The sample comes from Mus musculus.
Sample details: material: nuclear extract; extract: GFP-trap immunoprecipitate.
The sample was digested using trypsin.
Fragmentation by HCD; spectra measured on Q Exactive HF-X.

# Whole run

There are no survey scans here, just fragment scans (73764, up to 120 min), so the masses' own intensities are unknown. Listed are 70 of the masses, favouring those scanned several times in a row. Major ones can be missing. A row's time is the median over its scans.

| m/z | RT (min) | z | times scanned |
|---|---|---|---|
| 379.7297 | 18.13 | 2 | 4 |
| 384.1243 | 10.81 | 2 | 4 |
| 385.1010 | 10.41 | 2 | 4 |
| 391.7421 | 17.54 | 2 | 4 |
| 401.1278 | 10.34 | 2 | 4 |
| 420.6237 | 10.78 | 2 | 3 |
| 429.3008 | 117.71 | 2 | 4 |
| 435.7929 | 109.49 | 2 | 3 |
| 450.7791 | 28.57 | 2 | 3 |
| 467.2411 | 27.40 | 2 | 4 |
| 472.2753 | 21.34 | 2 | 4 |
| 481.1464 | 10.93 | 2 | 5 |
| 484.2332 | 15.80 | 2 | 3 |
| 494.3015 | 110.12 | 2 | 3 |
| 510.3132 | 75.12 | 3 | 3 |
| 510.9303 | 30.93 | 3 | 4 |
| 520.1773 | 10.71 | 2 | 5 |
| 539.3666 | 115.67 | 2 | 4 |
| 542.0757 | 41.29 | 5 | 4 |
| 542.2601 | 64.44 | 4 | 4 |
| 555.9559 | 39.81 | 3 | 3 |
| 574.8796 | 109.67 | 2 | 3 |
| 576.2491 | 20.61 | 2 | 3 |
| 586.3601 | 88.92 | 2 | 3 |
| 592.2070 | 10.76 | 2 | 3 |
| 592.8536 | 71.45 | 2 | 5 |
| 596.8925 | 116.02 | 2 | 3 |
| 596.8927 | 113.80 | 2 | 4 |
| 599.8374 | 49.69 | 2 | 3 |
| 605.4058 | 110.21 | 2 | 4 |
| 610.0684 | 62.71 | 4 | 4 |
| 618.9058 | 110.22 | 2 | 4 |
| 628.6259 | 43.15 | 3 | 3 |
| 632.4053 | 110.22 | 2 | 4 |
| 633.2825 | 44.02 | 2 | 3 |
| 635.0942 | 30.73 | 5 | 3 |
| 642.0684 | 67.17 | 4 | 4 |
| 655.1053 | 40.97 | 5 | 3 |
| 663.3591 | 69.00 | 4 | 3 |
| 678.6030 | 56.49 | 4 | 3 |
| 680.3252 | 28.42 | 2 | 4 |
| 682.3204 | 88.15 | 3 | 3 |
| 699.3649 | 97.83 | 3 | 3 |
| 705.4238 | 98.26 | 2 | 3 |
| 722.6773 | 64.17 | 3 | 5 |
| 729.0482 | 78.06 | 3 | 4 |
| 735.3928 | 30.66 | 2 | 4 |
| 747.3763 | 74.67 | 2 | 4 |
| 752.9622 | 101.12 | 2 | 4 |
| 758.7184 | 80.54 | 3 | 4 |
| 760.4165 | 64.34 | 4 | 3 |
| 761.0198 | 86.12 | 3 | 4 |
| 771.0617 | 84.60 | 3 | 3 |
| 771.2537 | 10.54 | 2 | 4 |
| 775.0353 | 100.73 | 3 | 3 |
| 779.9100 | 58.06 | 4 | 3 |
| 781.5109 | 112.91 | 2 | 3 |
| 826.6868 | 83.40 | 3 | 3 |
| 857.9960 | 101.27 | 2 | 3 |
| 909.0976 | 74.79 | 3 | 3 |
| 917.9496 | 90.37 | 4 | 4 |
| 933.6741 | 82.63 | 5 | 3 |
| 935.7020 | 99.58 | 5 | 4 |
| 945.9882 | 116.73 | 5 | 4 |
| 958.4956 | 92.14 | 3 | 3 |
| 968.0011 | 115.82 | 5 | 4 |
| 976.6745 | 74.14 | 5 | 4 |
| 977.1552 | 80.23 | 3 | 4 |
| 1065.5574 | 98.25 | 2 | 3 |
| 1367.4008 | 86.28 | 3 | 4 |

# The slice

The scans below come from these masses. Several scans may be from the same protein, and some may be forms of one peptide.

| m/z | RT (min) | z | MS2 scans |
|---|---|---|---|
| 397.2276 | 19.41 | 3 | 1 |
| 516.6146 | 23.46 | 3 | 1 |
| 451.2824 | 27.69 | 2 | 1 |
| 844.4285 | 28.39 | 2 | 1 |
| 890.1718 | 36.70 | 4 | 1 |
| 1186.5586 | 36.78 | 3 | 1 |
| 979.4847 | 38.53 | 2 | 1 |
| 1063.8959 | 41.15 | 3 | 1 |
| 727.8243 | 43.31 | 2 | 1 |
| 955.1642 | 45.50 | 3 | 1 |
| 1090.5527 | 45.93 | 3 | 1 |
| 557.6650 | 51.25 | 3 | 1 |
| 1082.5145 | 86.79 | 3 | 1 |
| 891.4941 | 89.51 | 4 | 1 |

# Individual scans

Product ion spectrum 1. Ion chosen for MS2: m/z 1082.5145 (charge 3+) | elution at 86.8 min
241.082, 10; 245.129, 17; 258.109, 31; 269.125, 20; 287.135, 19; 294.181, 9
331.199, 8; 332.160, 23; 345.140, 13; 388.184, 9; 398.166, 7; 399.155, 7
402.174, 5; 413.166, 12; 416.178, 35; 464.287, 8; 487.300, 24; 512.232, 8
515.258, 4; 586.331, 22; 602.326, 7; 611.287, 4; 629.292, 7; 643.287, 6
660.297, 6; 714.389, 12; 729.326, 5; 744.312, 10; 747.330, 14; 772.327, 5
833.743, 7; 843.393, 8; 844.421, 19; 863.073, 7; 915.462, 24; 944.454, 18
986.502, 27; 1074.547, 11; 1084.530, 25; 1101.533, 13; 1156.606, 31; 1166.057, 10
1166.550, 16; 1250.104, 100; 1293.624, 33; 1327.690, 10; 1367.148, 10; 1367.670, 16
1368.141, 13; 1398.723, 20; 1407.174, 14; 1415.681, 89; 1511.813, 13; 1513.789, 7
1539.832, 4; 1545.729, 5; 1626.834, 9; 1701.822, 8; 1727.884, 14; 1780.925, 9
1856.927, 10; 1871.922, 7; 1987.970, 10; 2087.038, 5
Match: ASQEPFSPAEDVMETDLLEGLAANQDRPSK
P(correct): 0.99
From: TP53-binding protein 1 (Tp53bp1, P70399)
Ion assignments:
1250.104: y(23)++
1415.681: y(26)++
416.178: b(4)
1293.624: y(24)++
258.109: int(QE)
1156.606: y(11)
986.502: y(9)
487.300: y(4)
915.462: y(8)
332.160: int(PFS)
269.125: b(3)-H2O
1398.723: y(13)
844.421: y(7)
287.135: b(3)
245.129: int(PF)
1166.550: y(21)++ isotope
747.330: b(7)
1407.174: y(26)-NH3++
1727.884: y(16)
1511.813: y(14)
1101.533: y(20)++
345.140: int(SQE)
413.166: int(PAED)
1987.970: y(18)
1856.927: y(17)
1166.057: y(21)++
1367.148: y(25)++
388.184: a(4)
1626.834: y(15)
331.199: y(3)
512.232: int(PAEDV)
629.292: int(PFSPAE)
398.166: b(4)-H2O
399.155: b(4)-NH3
602.326: y(5)
660.297: b(6)
729.326: b(7)-H2O
2087.038: y(19)

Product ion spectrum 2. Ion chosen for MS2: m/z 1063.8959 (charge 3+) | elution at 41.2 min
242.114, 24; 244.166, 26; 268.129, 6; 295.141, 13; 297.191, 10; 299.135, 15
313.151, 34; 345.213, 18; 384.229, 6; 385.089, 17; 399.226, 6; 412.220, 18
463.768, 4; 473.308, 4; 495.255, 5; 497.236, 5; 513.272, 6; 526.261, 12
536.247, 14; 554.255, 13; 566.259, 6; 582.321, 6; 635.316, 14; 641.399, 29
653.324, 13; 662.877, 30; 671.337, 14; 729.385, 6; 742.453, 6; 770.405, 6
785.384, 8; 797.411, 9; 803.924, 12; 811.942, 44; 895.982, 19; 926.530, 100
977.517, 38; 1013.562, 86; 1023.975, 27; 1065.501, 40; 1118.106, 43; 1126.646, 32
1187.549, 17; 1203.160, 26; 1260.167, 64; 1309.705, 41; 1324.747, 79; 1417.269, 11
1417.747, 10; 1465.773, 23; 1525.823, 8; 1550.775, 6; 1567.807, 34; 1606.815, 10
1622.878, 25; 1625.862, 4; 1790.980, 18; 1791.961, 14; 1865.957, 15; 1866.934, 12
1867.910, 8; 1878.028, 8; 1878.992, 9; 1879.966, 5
Match: ASTPSQVNGITGAKSPAPSNPTLSPSTPAKTPK
P(correct): 0.99
From: Myb-binding protein 1A (Mybbp1a, Q7TPV4)
Ion assignments:
926.530: y(9)
1013.562: y(10)
1324.747: y(13)
1260.167: y(26)++
811.942: y(16)++
1118.106: y(23)++
1309.705: y(27)++
313.151: int(PSQ)
1567.807: b(17)
1126.646: y(11)
662.877: y(13)++
641.399: y(6)
244.166: y(2)
1203.160: y(25)++
1622.878: y(16)
242.114: b(3)-H2O
1465.773: y(30)++
895.982: y(18)++
1790.980: y(18)
412.220: int(PSQV)
345.213: y(3)
299.135: int(PSN)
671.337: b(7)
554.255: b(6)-H2O
295.141: int(PSQ-H2O)
653.324: b(7)-H2O
526.261: int(PSQVN)
1417.269: y(29)++
297.191: int(PAK)
785.384: b(8)
1525.823: y(15)
582.321: int(PSTPAK)
742.453: y(7)
1550.775: b(17)-NH3
399.226: int(PTLS)
497.236: int(PSNPT)
473.308: y(4)
463.768: y(9)++

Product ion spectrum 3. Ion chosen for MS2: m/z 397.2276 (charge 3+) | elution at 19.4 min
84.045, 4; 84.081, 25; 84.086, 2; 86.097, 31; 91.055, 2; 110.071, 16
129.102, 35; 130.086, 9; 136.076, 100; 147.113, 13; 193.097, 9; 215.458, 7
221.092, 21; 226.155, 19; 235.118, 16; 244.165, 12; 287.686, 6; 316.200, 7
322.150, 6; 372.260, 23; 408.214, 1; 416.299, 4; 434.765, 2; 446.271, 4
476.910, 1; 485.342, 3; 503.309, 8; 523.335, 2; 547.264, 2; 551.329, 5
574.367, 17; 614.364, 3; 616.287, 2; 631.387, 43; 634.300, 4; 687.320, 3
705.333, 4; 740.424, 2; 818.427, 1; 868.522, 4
Match: SPHPQSALPKK
P(correct): 0.98
From: Myb-binding protein 1A (Mybbp1a, Q7TPV4)
Ion assignments:
129.102: y(1)-H2O
86.097: immonium L/I
84.081: immonium K-NH3
372.260: y(3)
110.071: immonium H
147.113: y(1)
130.086: y(1)-NH3
322.150: b(3)
705.333: b(7)
84.045: immonium Q-NH3
868.522: y(8)
634.300: b(6)
485.342: y(4)
687.320: b(7)-H2O
616.287: b(6)-H2O
547.264: b(5)
434.765: y(8)++
818.427: b(8)

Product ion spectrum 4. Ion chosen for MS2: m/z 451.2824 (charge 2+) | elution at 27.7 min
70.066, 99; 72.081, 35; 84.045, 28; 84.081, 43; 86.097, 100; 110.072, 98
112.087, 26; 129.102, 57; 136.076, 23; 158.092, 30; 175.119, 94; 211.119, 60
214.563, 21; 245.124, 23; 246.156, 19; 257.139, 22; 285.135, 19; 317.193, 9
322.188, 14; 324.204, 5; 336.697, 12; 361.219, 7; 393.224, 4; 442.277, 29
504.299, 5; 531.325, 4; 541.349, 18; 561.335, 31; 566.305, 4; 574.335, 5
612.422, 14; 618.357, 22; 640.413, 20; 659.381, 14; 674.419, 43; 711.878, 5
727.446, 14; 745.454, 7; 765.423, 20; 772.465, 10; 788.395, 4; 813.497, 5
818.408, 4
Match: ARLSLVSR
P(correct): 0.99
From: Myb-binding protein 1A (Mybbp1a, Q7TPV4)
Ion assignments:
86.097: immonium L/I
175.119: y(1)
211.119: b(2)-NH3
674.419: y(6)
72.081: immonium V
561.335: y(5)
158.092: y(1)-NH3
442.277: prec-H2O++
112.087: immonium R-NH3
245.124: y(2)-NH3
640.413: b(6)
541.349: b(5)
612.422: a(6)
727.446: b(7)
361.219: y(3)
324.204: b(3)-NH3
813.497: y(7)-NH3

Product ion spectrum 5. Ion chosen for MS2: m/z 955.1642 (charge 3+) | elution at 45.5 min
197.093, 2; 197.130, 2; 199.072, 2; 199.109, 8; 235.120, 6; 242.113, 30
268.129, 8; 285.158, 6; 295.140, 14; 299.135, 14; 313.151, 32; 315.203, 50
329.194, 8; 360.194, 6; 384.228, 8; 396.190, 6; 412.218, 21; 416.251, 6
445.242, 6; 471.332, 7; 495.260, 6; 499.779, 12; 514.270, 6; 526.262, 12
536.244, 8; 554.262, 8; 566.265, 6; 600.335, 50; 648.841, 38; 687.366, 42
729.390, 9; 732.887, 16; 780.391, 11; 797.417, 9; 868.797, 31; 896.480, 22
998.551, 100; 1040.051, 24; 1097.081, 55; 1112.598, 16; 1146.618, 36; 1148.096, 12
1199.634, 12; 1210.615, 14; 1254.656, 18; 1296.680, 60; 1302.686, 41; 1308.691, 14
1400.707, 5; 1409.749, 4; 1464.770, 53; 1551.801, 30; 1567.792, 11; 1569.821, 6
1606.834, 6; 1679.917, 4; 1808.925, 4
Compared with scan 2, this peptide measures about 326.20 Da lighter. The peaks in common include that scan's b(17). Moved by the same mass: scan 2's y(6) to 315.203 (y(3) here), y(7) to 416.251 (y(4) here), y(9) to 600.335 (y(6) here), y(10) to 687.366 (y(7) here), y(13) to 998.551 (y(10) here).
Match: ASTPSQVNGITGAKSPAPSNPTLSPSTPAK
P(correct): 0.99
From: Myb-binding protein 1A (Mybbp1a, Q7TPV4)
Ion assignments:
998.551: y(10)
1296.680: y(13)
1097.081: y(23)++
1464.770: y(15)
600.335: y(6)
315.203: y(3)
687.366: y(7)
1302.686: y(27)++
648.841: y(13)++
1146.618: y(24)++
313.151: int(PSQ)
868.797: y(27)+++
242.113: b(3)-H2O
1551.801: y(16)
1040.051: y(22)++
412.218: int(PSQV)
1112.598: y(11)
732.887: y(15)++
295.140: int(PSQ-H2O)
299.135: int(PSN)
499.779: y(10)++
526.262: int(PSQVN)
1199.634: y(12)
1567.792: b(17)
554.262: b(6)-H2O
199.109: int(TP)
416.251: y(4)
396.190: int(PSNP)
285.158: int(NGI)
1679.917: y(17)

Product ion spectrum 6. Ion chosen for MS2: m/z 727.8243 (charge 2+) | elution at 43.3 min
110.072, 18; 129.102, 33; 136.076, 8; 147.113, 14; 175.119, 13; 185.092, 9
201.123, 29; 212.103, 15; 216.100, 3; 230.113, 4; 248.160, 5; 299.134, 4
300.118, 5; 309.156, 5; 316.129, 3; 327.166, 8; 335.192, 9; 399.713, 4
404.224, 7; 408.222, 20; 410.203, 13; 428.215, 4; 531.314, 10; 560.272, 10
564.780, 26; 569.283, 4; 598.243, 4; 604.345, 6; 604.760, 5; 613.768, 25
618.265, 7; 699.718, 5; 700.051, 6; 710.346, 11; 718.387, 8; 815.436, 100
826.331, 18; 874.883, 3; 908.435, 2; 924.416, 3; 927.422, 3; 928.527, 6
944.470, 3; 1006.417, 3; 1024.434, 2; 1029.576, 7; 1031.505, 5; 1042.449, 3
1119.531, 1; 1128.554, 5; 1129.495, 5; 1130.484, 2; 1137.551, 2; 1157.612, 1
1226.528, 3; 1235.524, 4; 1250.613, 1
Match: DIPSDTQS[Phospho]PVSTK
P(correct): 0.90
Other contenders: DIPSDT[Phospho]QSPVSTK (0.05)
Same sequence; the site is what is uncertain.
From: Myb-binding protein 1A (Mybbp1a, Q7TPV4)
Ion assignments for the first candidate:
129.102: y(1)-H2O
201.123: a(2)
564.780: y(11)-H3PO4++
613.768: y(11)++
147.113: y(1)
531.314: y(5)
335.192: y(3)
604.760: y(11)-H2O++
300.118: int(PSD)
1128.554: y(11)-H3PO4
1031.505: y(10)-H3PO4
248.160: y(2)
1226.528: y(11)
944.470: y(9)-H3PO4
1042.449: y(9)
927.422: y(8)
1024.434: y(9)-H2O

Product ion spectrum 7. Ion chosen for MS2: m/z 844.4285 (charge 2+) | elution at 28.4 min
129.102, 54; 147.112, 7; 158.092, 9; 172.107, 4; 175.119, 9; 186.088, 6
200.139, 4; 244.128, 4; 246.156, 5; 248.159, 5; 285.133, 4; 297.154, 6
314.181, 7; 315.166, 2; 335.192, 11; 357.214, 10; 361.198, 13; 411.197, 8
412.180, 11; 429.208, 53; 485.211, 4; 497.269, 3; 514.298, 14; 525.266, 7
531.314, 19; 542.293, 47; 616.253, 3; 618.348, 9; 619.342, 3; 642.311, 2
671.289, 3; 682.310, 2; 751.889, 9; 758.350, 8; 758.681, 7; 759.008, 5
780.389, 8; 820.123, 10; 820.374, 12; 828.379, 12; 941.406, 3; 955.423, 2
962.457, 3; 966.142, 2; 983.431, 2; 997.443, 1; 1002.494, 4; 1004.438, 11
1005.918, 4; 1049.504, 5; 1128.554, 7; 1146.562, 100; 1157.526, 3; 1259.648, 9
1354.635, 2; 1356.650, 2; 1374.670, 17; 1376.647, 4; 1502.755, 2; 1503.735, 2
Compared with scan 6, the neutral mass is about 233.21 Da heavier. Shared peaks include scan 6's y(1), y(2), y(3) and y(5).
Match: NAKDIPSDTQSPVSTK
P(correct): 0.99
From: Myb-binding protein 1A (Mybbp1a, Q7TPV4)
Ion assignments:
1146.562: y(11)
129.102: y(1)-H2O
429.208: b(4)
542.293: b(5)
531.314: y(5)
1374.670: y(13)
514.298: a(5)
335.192: y(3)
412.180: b(4)-NH3
357.214: int(KDI)
1259.648: y(12)
618.348: y(6)
751.889: y(14)++
158.092: a(2)
411.197: b(4)-H2O
525.266: y(10)++
1128.554: y(11)-H2O
314.181: b(3)
147.112: y(1)
297.154: b(3)-NH3
186.088: b(2)
1049.504: y(10)
248.159: y(2)
200.139: int(AK)
244.128: int(KD)
1157.526: b(11)
616.253: int(PSDTQS)
315.166: int(AKD)
1502.755: y(14)
1356.650: y(13)-H2O

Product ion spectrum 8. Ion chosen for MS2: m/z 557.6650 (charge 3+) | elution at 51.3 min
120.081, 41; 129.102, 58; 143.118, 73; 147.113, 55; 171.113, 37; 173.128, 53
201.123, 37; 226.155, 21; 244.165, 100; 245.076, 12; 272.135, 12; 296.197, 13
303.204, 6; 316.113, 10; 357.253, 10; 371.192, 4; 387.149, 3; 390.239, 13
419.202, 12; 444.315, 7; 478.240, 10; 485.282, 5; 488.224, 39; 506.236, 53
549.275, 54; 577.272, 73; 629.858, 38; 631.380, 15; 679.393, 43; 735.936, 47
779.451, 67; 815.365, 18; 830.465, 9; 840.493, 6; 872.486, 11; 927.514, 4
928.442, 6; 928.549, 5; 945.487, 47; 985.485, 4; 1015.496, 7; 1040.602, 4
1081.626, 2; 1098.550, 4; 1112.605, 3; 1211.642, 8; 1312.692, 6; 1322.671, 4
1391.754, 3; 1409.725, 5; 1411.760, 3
Match: LSLVSRSPSLLQSGVK
P(correct): 0.99
From: Myb-binding protein 1A (Mybbp1a, Q7TPV4)
Ion assignments:
779.451: y(15)++
129.102: y(1)-H2O
147.113: y(1)
173.128: a(2)
735.936: y(14)++
679.393: y(13)++
629.858: y(12)++
201.123: b(2)
631.380: y(6)
296.197: b(3)-H2O
390.239: y(4)
303.204: y(3)
840.493: b(8)
928.549: y(9)
1040.602: b(10)

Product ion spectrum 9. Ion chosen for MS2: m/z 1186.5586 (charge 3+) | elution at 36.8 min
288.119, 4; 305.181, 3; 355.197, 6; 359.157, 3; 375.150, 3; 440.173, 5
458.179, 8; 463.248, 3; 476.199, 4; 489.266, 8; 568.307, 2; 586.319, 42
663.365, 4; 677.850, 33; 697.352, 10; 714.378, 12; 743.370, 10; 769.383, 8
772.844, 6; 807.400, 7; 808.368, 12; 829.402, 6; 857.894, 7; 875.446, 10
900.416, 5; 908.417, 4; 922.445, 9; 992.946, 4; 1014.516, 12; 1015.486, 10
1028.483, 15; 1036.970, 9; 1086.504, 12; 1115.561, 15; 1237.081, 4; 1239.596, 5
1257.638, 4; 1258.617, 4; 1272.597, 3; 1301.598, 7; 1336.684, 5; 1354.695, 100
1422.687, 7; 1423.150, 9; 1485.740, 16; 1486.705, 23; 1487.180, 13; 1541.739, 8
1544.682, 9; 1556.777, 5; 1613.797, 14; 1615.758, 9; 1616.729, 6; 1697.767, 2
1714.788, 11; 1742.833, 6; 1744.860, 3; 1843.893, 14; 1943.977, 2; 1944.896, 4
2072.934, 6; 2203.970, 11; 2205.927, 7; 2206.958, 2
Match: SEGTTPEKNAASQQDAVTEGAMPAATGKDQPPSTGK
P(correct): 0.99
From: Myb-binding protein 1A (Mybbp1a, Q7TPV4)
Ion assignments:
1354.695: y(14)
586.319: y(6)
677.850: y(14)++
1485.740: y(15)
1115.561: y(11)
1613.797: y(17)
1843.893: y(19)
1086.504: b(11)
808.368: b(16)++
714.378: y(7)
1014.516: y(10)
2203.970: b(22)
1714.788: b(17)
743.370: y(15)++
697.352: y(7)-NH3
922.445: y(19)++
1036.970: b(21)++
1544.682: b(15)
1541.739: y(31)++
489.266: y(5)
1301.598: b(13)
857.894: b(17)++
807.400: y(17)++
772.844: b(15)++
829.402: y(8)
1742.833: y(18)
355.197: int(PEK)
2072.934: b(21)
1556.777: y(16)
1336.684: y(14)-H2O
1944.896: b(19)
476.199: b(5)
1257.638: y(13)
908.417: b(18)++
288.119: int(EGT)
992.946: b(20)-NH3++
305.181: y(3)
359.157: int(TEGA)
375.150: b(4)
568.307: y(6)-H2O
1697.767: b(17)-NH3

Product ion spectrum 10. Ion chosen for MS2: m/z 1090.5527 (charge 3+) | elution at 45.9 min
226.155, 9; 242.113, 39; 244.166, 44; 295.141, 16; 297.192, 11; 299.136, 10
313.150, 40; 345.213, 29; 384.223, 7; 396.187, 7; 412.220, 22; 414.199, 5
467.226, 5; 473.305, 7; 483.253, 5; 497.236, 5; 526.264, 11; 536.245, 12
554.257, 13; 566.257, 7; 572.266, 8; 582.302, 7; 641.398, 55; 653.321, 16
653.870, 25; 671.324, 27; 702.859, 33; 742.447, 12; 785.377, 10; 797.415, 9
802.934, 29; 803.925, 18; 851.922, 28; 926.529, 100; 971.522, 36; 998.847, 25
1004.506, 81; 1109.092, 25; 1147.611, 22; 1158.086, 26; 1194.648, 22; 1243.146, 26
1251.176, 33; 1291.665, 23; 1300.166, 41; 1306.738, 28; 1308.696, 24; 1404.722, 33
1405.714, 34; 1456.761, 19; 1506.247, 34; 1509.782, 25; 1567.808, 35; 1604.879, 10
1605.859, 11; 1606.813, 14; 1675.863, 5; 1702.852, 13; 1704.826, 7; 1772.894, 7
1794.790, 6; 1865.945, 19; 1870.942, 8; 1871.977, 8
Relative to scan 2, the neutral mass is about 79.97 Da heavier. Recurring here: that scan's b(8), b(17), y(2), y(3), y(4), y(6), y(7) and y(9). Shifted by that mass, divided by the ion's charge: scan 2's y(13) to 1404.722, y(13)++ to 702.859, y(16) to 1702.852, y(16)++ to 851.922, y(18) to 1870.942.
Match: ASTPSQVNGITGAKSPAPSNPTLS[Phospho]PSTPAKTPK
P(correct): 0.85
From: Myb-binding protein 1A (Mybbp1a, Q7TPV4)
Ion assignments:
926.529: y(9)
641.398: y(6)
244.166: y(2)
1300.166: y(26)++
313.150: int(PSQ)
242.113: b(3)-H2O
1567.808: b(17)
1405.714: y(13) isotope
1404.722: y(13)
702.859: y(13)++
1251.176: y(26)-H3PO4++
345.213: y(3)
802.934: y(16)-H3PO4++
1306.738: y(13)-H3PO4
851.922: y(16)++
1158.086: y(23)++
1243.146: y(25)++
1109.092: y(23)-H3PO4++
653.870: y(13)-H3PO4++
1291.665: y(26)-NH3++
412.220: int(PSQV)
1865.945: b(20)
1456.761: y(30)-H3PO4++
295.141: int(PSQ-H2O)
653.321: b(7)-H2O
1702.852: y(16)
554.257: b(6)-H2O
742.447: y(7)
297.192: int(PAK)
526.264: int(PSQVN)
299.136: int(PSN)
785.377: b(8)
1604.879: y(16)-H3PO4
226.155: y(2)-H2O
1870.942: y(18)
572.266: b(6)
384.223: int(VNGI)
396.187: int(PSNP)
473.305: y(4)
414.199: int(TPSQ)
467.226: int(PAPSN)
497.236: int(PSNPT)

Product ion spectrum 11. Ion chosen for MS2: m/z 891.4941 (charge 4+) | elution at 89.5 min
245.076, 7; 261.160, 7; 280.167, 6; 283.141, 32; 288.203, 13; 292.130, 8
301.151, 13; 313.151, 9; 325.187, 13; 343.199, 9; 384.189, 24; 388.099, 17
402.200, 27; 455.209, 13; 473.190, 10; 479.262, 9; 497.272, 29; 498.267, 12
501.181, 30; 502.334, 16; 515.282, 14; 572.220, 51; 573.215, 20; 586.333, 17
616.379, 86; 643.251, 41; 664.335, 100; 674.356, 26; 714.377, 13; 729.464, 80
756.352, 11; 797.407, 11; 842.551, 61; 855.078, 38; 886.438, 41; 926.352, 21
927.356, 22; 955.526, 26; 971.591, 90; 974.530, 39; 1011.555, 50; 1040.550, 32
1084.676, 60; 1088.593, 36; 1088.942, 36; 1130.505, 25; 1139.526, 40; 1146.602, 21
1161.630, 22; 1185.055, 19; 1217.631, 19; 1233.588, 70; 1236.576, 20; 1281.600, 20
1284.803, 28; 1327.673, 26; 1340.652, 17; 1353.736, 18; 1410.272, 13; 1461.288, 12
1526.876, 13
Match: ATQTLQTLGEAQSKGEHQKELSILELLNTLLR
P(correct): 0.90
From: Myb-binding protein 1A (Mybbp1a, Q7TPV4)
Ion assignments:
971.591: y(8)
616.379: y(5)
729.464: y(6)
842.551: y(7)
1084.676: y(9)
283.141: b(3)-H2O
497.272: b(5)-H2O
1284.803: y(11)
402.200: b(4)
384.189: b(4)-H2O
1353.736: y(24)++
502.334: y(4)
515.282: b(5)
288.203: y(2)
325.187: int(QTL-H2O)
301.151: b(3)
1410.272: y(25)++
343.199: int(QTL)

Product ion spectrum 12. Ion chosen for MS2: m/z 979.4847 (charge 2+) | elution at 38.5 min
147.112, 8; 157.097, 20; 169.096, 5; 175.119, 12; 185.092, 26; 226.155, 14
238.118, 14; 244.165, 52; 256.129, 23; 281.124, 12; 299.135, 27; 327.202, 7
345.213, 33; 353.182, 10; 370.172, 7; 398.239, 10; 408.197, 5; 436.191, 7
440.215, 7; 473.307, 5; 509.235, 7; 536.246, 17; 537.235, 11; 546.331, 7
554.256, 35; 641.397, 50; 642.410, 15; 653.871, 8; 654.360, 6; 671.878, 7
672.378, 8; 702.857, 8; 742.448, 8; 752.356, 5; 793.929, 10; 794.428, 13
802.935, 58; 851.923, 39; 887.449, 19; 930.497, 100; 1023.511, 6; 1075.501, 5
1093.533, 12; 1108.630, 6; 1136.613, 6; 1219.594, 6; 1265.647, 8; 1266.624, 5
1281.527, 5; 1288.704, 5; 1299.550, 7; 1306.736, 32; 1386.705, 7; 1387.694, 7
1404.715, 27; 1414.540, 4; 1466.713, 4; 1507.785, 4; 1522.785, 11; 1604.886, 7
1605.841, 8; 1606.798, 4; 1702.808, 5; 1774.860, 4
Against scan 10, this peptide measures about 1311.68 Da lighter. Recurring here: scan 10's y(2), y(3), y(4), y(6), y(7), y(13), y(13)++ and y(16)++. Shifted by that mass: scan 10's b(17) to 256.129 (b(3) here), b(20) to 554.256 (b(6) here).
Match: SPAPSNPTLS[Phospho]PSTPAKTPK
P(correct): 0.75
Other contenders: SPAPSNPTLSPS[Phospho]TPAKTPK (0.20)
Same sequence; the site is what is uncertain.
From: Myb-binding protein 1A (Mybbp1a, Q7TPV4)
Ion assignments for the first candidate:
930.497: prec-H3PO4++
802.935: y(16)-H3PO4++
244.165: y(2)
641.397: y(6)
851.923: y(16)++
554.256: b(6)
345.213: y(3)
1306.736: y(13)-H3PO4
1404.715: y(13)
299.135: int(PSN)
185.092: b(2)
256.129: b(3)
157.097: a(2)
887.449: y(17)++
536.246: b(6)-H2O
238.118: b(3)-H2O
226.155: y(2)-H2O
281.124: int(PSN-H2O)
1093.533: y(10)
537.235: b(6)-NH3
398.239: int(TPAK)
353.182: b(4)
653.871: y(13)-H3PO4++
742.448: y(7)
702.857: y(13)++
147.112: y(1)
1387.694: b(15)-H3PO4
440.215: b(5)
327.202: y(3)-H2O
1386.705: y(13)-H2O
1299.550: b(13)-H2O
370.172: int(APSN)
1108.630: y(11)-H3PO4
1219.594: b(13)-H3PO4
473.307: y(4)
752.356: b(8)
169.096: int(PA)

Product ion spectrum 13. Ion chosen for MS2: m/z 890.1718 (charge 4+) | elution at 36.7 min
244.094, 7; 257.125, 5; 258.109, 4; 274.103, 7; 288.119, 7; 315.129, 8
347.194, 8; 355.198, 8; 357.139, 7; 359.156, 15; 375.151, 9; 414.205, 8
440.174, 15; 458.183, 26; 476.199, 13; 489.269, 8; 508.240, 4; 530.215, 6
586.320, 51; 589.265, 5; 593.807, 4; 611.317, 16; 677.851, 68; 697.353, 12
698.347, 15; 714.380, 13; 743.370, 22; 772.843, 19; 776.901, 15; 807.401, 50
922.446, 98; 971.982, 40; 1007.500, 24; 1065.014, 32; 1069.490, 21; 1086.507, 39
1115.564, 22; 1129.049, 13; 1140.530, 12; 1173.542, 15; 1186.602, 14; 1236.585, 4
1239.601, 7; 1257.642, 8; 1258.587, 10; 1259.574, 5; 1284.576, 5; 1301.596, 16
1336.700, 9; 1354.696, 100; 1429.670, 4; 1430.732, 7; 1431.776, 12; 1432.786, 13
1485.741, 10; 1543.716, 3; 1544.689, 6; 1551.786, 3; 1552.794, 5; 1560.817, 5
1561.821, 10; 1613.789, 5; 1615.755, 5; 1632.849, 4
The same neutral mass as scan 9, in a different charge state and at about the same time. Recurring here: that scan's y(13), y(14), y(14)++, y(15), y(15)++, y(17), y(17)++ and y(19)++.
Match: SEGTTPEKNAASQQDAVTEGAMPAATGKDQPPSTGK
P(correct): 0.99
From: Myb-binding protein 1A (Mybbp1a, Q7TPV4)
Ion assignments:
1354.696: y(14)
922.446: y(19)++
677.851: y(14)++
586.320: y(6)
807.401: y(17)++
971.982: y(20)++
1086.507: b(11)
1065.014: y(22)++
458.183: b(5)-H2O
1007.500: y(21)++
743.370: y(15)++
1115.564: y(11)
1069.490: b(11)-NH3
772.843: b(15)++
1301.596: b(13)
611.317: int(PEKNAA)
1173.542: b(12)
359.156: int(TEGA)
1186.602: y(12)
476.199: b(5)
714.380: y(7)
1129.049: y(23)++
697.353: y(7)-NH3
1485.741: y(15)
375.151: b(4)
1336.700: y(14)-H2O
489.269: y(5)
315.129: int(QDA)
355.198: int(PEK)
1257.642: y(13)
357.139: b(4)-H2O
288.119: int(EGT)
244.094: int(QD)
274.103: b(3)
1544.689: b(15)
1613.789: y(17)
257.125: int(QQ)
1284.576: b(13)-NH3
508.240: b(10)++
593.807: y(12)++
1236.585: y(25)++
258.109: int(EGA)
1429.670: b(14)

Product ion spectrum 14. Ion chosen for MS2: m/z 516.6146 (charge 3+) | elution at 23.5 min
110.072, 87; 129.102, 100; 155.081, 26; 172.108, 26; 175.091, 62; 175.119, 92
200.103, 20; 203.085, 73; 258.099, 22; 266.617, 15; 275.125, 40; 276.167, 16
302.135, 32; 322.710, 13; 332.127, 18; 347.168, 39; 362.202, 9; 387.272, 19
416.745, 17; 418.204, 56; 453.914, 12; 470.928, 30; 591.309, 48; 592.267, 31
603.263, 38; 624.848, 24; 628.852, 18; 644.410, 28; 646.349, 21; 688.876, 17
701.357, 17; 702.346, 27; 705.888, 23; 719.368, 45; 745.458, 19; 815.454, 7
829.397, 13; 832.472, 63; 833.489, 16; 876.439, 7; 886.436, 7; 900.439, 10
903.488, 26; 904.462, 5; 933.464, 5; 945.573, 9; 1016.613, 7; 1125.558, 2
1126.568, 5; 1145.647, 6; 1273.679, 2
Match: HHQEALSTKEVIR
P(correct): 0.99
From: Myb-binding protein 1A (Mybbp1a, Q7TPV4)
Ion assignments:
175.119: y(1)
110.072: immonium H
275.125: b(2)
603.263: b(5)
302.135: b(5)++
470.928: y(12)+++
644.410: y(5)
705.888: y(12)++
745.458: y(6)
387.272: y(3)
628.852: y(11)-NH3++
416.745: y(7)++
266.617: b(4)++
322.710: y(5)++
945.573: y(8)
1016.613: y(9)
1145.647: y(10)

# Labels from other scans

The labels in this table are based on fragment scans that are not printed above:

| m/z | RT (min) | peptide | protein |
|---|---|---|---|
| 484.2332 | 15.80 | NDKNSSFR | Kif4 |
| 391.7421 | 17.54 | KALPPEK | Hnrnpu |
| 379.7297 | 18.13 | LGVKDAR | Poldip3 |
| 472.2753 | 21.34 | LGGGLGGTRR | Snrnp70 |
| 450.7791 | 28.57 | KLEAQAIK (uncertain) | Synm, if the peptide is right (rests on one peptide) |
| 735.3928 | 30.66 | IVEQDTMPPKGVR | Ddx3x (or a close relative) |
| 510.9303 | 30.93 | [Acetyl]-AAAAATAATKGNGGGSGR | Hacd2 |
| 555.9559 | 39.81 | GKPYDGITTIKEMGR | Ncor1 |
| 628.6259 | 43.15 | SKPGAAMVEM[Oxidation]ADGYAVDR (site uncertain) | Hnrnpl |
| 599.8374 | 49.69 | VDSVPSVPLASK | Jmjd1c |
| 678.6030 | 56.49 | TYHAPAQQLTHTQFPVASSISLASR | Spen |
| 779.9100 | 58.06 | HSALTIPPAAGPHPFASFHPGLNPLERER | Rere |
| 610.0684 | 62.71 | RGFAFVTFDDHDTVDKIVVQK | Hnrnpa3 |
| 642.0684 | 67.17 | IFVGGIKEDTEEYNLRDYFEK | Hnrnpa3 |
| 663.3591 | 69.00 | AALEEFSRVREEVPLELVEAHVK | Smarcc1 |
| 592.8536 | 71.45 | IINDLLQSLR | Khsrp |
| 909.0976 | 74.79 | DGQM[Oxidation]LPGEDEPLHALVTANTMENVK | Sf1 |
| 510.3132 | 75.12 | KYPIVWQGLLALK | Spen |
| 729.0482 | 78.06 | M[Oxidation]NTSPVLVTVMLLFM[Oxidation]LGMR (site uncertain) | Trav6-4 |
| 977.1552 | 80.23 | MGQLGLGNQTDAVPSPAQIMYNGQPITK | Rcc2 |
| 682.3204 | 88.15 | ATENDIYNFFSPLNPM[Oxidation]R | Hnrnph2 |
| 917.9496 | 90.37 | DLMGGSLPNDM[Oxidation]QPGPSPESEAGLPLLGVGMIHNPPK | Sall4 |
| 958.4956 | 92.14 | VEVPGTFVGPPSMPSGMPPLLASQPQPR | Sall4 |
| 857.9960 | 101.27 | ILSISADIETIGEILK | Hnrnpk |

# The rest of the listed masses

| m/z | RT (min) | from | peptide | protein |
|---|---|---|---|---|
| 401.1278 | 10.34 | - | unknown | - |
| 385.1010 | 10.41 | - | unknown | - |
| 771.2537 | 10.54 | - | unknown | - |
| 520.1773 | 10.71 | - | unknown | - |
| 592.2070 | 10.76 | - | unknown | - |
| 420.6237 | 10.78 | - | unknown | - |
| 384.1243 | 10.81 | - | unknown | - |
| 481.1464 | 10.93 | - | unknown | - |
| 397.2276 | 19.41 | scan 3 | SPHPQSALPKK | Mybbp1a |
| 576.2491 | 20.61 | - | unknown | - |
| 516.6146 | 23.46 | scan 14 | HHQEALSTKEVIR | Mybbp1a |
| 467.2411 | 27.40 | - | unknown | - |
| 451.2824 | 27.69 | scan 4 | ARLSLVSR | Mybbp1a |
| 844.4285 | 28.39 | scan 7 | NAKDIPSDTQSPVSTK | Mybbp1a |
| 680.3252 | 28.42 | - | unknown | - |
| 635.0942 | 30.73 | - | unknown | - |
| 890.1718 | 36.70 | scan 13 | SEGTTPEKNAASQQDAVTEGAMPAATGKDQPPSTGK | Mybbp1a |
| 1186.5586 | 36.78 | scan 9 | SEGTTPEKNAASQQDAVTEGAMPAATGKDQPPSTGK | Mybbp1a |
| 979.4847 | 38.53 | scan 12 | SPAPSNPTLS[Phospho]PSTPAKTPK (site uncertain) | Mybbp1a |
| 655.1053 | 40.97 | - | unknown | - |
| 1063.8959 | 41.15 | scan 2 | ASTPSQVNGITGAKSPAPSNPTLSPSTPAKTPK | Mybbp1a |
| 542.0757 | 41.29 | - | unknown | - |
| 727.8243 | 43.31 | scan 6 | DIPSDTQS[Phospho]PVSTK (site uncertain) | Mybbp1a |
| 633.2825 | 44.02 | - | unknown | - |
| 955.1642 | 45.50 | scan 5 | ASTPSQVNGITGAKSPAPSNPTLSPSTPAK | Mybbp1a |
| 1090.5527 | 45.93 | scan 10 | ASTPSQVNGITGAKSPAPSNPTLS[Phospho]PSTPAKTPK | Mybbp1a |
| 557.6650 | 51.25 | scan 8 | LSLVSRSPSLLQSGVK | Mybbp1a |
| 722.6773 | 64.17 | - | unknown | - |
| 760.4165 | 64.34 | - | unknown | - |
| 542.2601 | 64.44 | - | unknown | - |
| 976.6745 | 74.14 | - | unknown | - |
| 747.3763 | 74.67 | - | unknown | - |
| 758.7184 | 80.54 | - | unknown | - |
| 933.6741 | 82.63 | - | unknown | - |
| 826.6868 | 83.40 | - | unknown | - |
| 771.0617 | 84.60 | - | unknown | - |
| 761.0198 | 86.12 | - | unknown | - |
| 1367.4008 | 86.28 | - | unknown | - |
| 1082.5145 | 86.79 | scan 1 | ASQEPFSPAEDVMETDLLEGLAANQDRPSK | Tp53bp1 |
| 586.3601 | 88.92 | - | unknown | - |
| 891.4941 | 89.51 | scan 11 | ATQTLQTLGEAQSKGEHQKELSILELLNTLLR | Mybbp1a |
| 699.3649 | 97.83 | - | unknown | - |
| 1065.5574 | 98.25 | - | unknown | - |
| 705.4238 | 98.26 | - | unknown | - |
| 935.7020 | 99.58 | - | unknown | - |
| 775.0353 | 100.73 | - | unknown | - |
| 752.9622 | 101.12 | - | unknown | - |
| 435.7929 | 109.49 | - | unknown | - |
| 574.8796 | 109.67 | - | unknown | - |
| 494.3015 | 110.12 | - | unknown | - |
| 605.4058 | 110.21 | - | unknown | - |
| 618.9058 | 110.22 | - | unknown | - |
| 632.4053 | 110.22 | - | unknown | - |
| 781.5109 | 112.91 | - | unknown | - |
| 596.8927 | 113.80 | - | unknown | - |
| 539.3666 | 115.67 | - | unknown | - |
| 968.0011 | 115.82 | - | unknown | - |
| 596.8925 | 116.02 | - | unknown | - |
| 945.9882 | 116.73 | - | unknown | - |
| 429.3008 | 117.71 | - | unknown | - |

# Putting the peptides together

- Scans 2, 3, 4, 5, 6, 7, 8, 9, 10, 11, 12, 13 and 14: 11 peptides of Myb-binding protein 1A (Mybbp1a, Q7TPV4). These scans cover residues 1060-1091, 1154-1169, 1187-1222, 1230-1262, 1289-1301, 1303-1313 and 1315-1332 of its 1344 residues.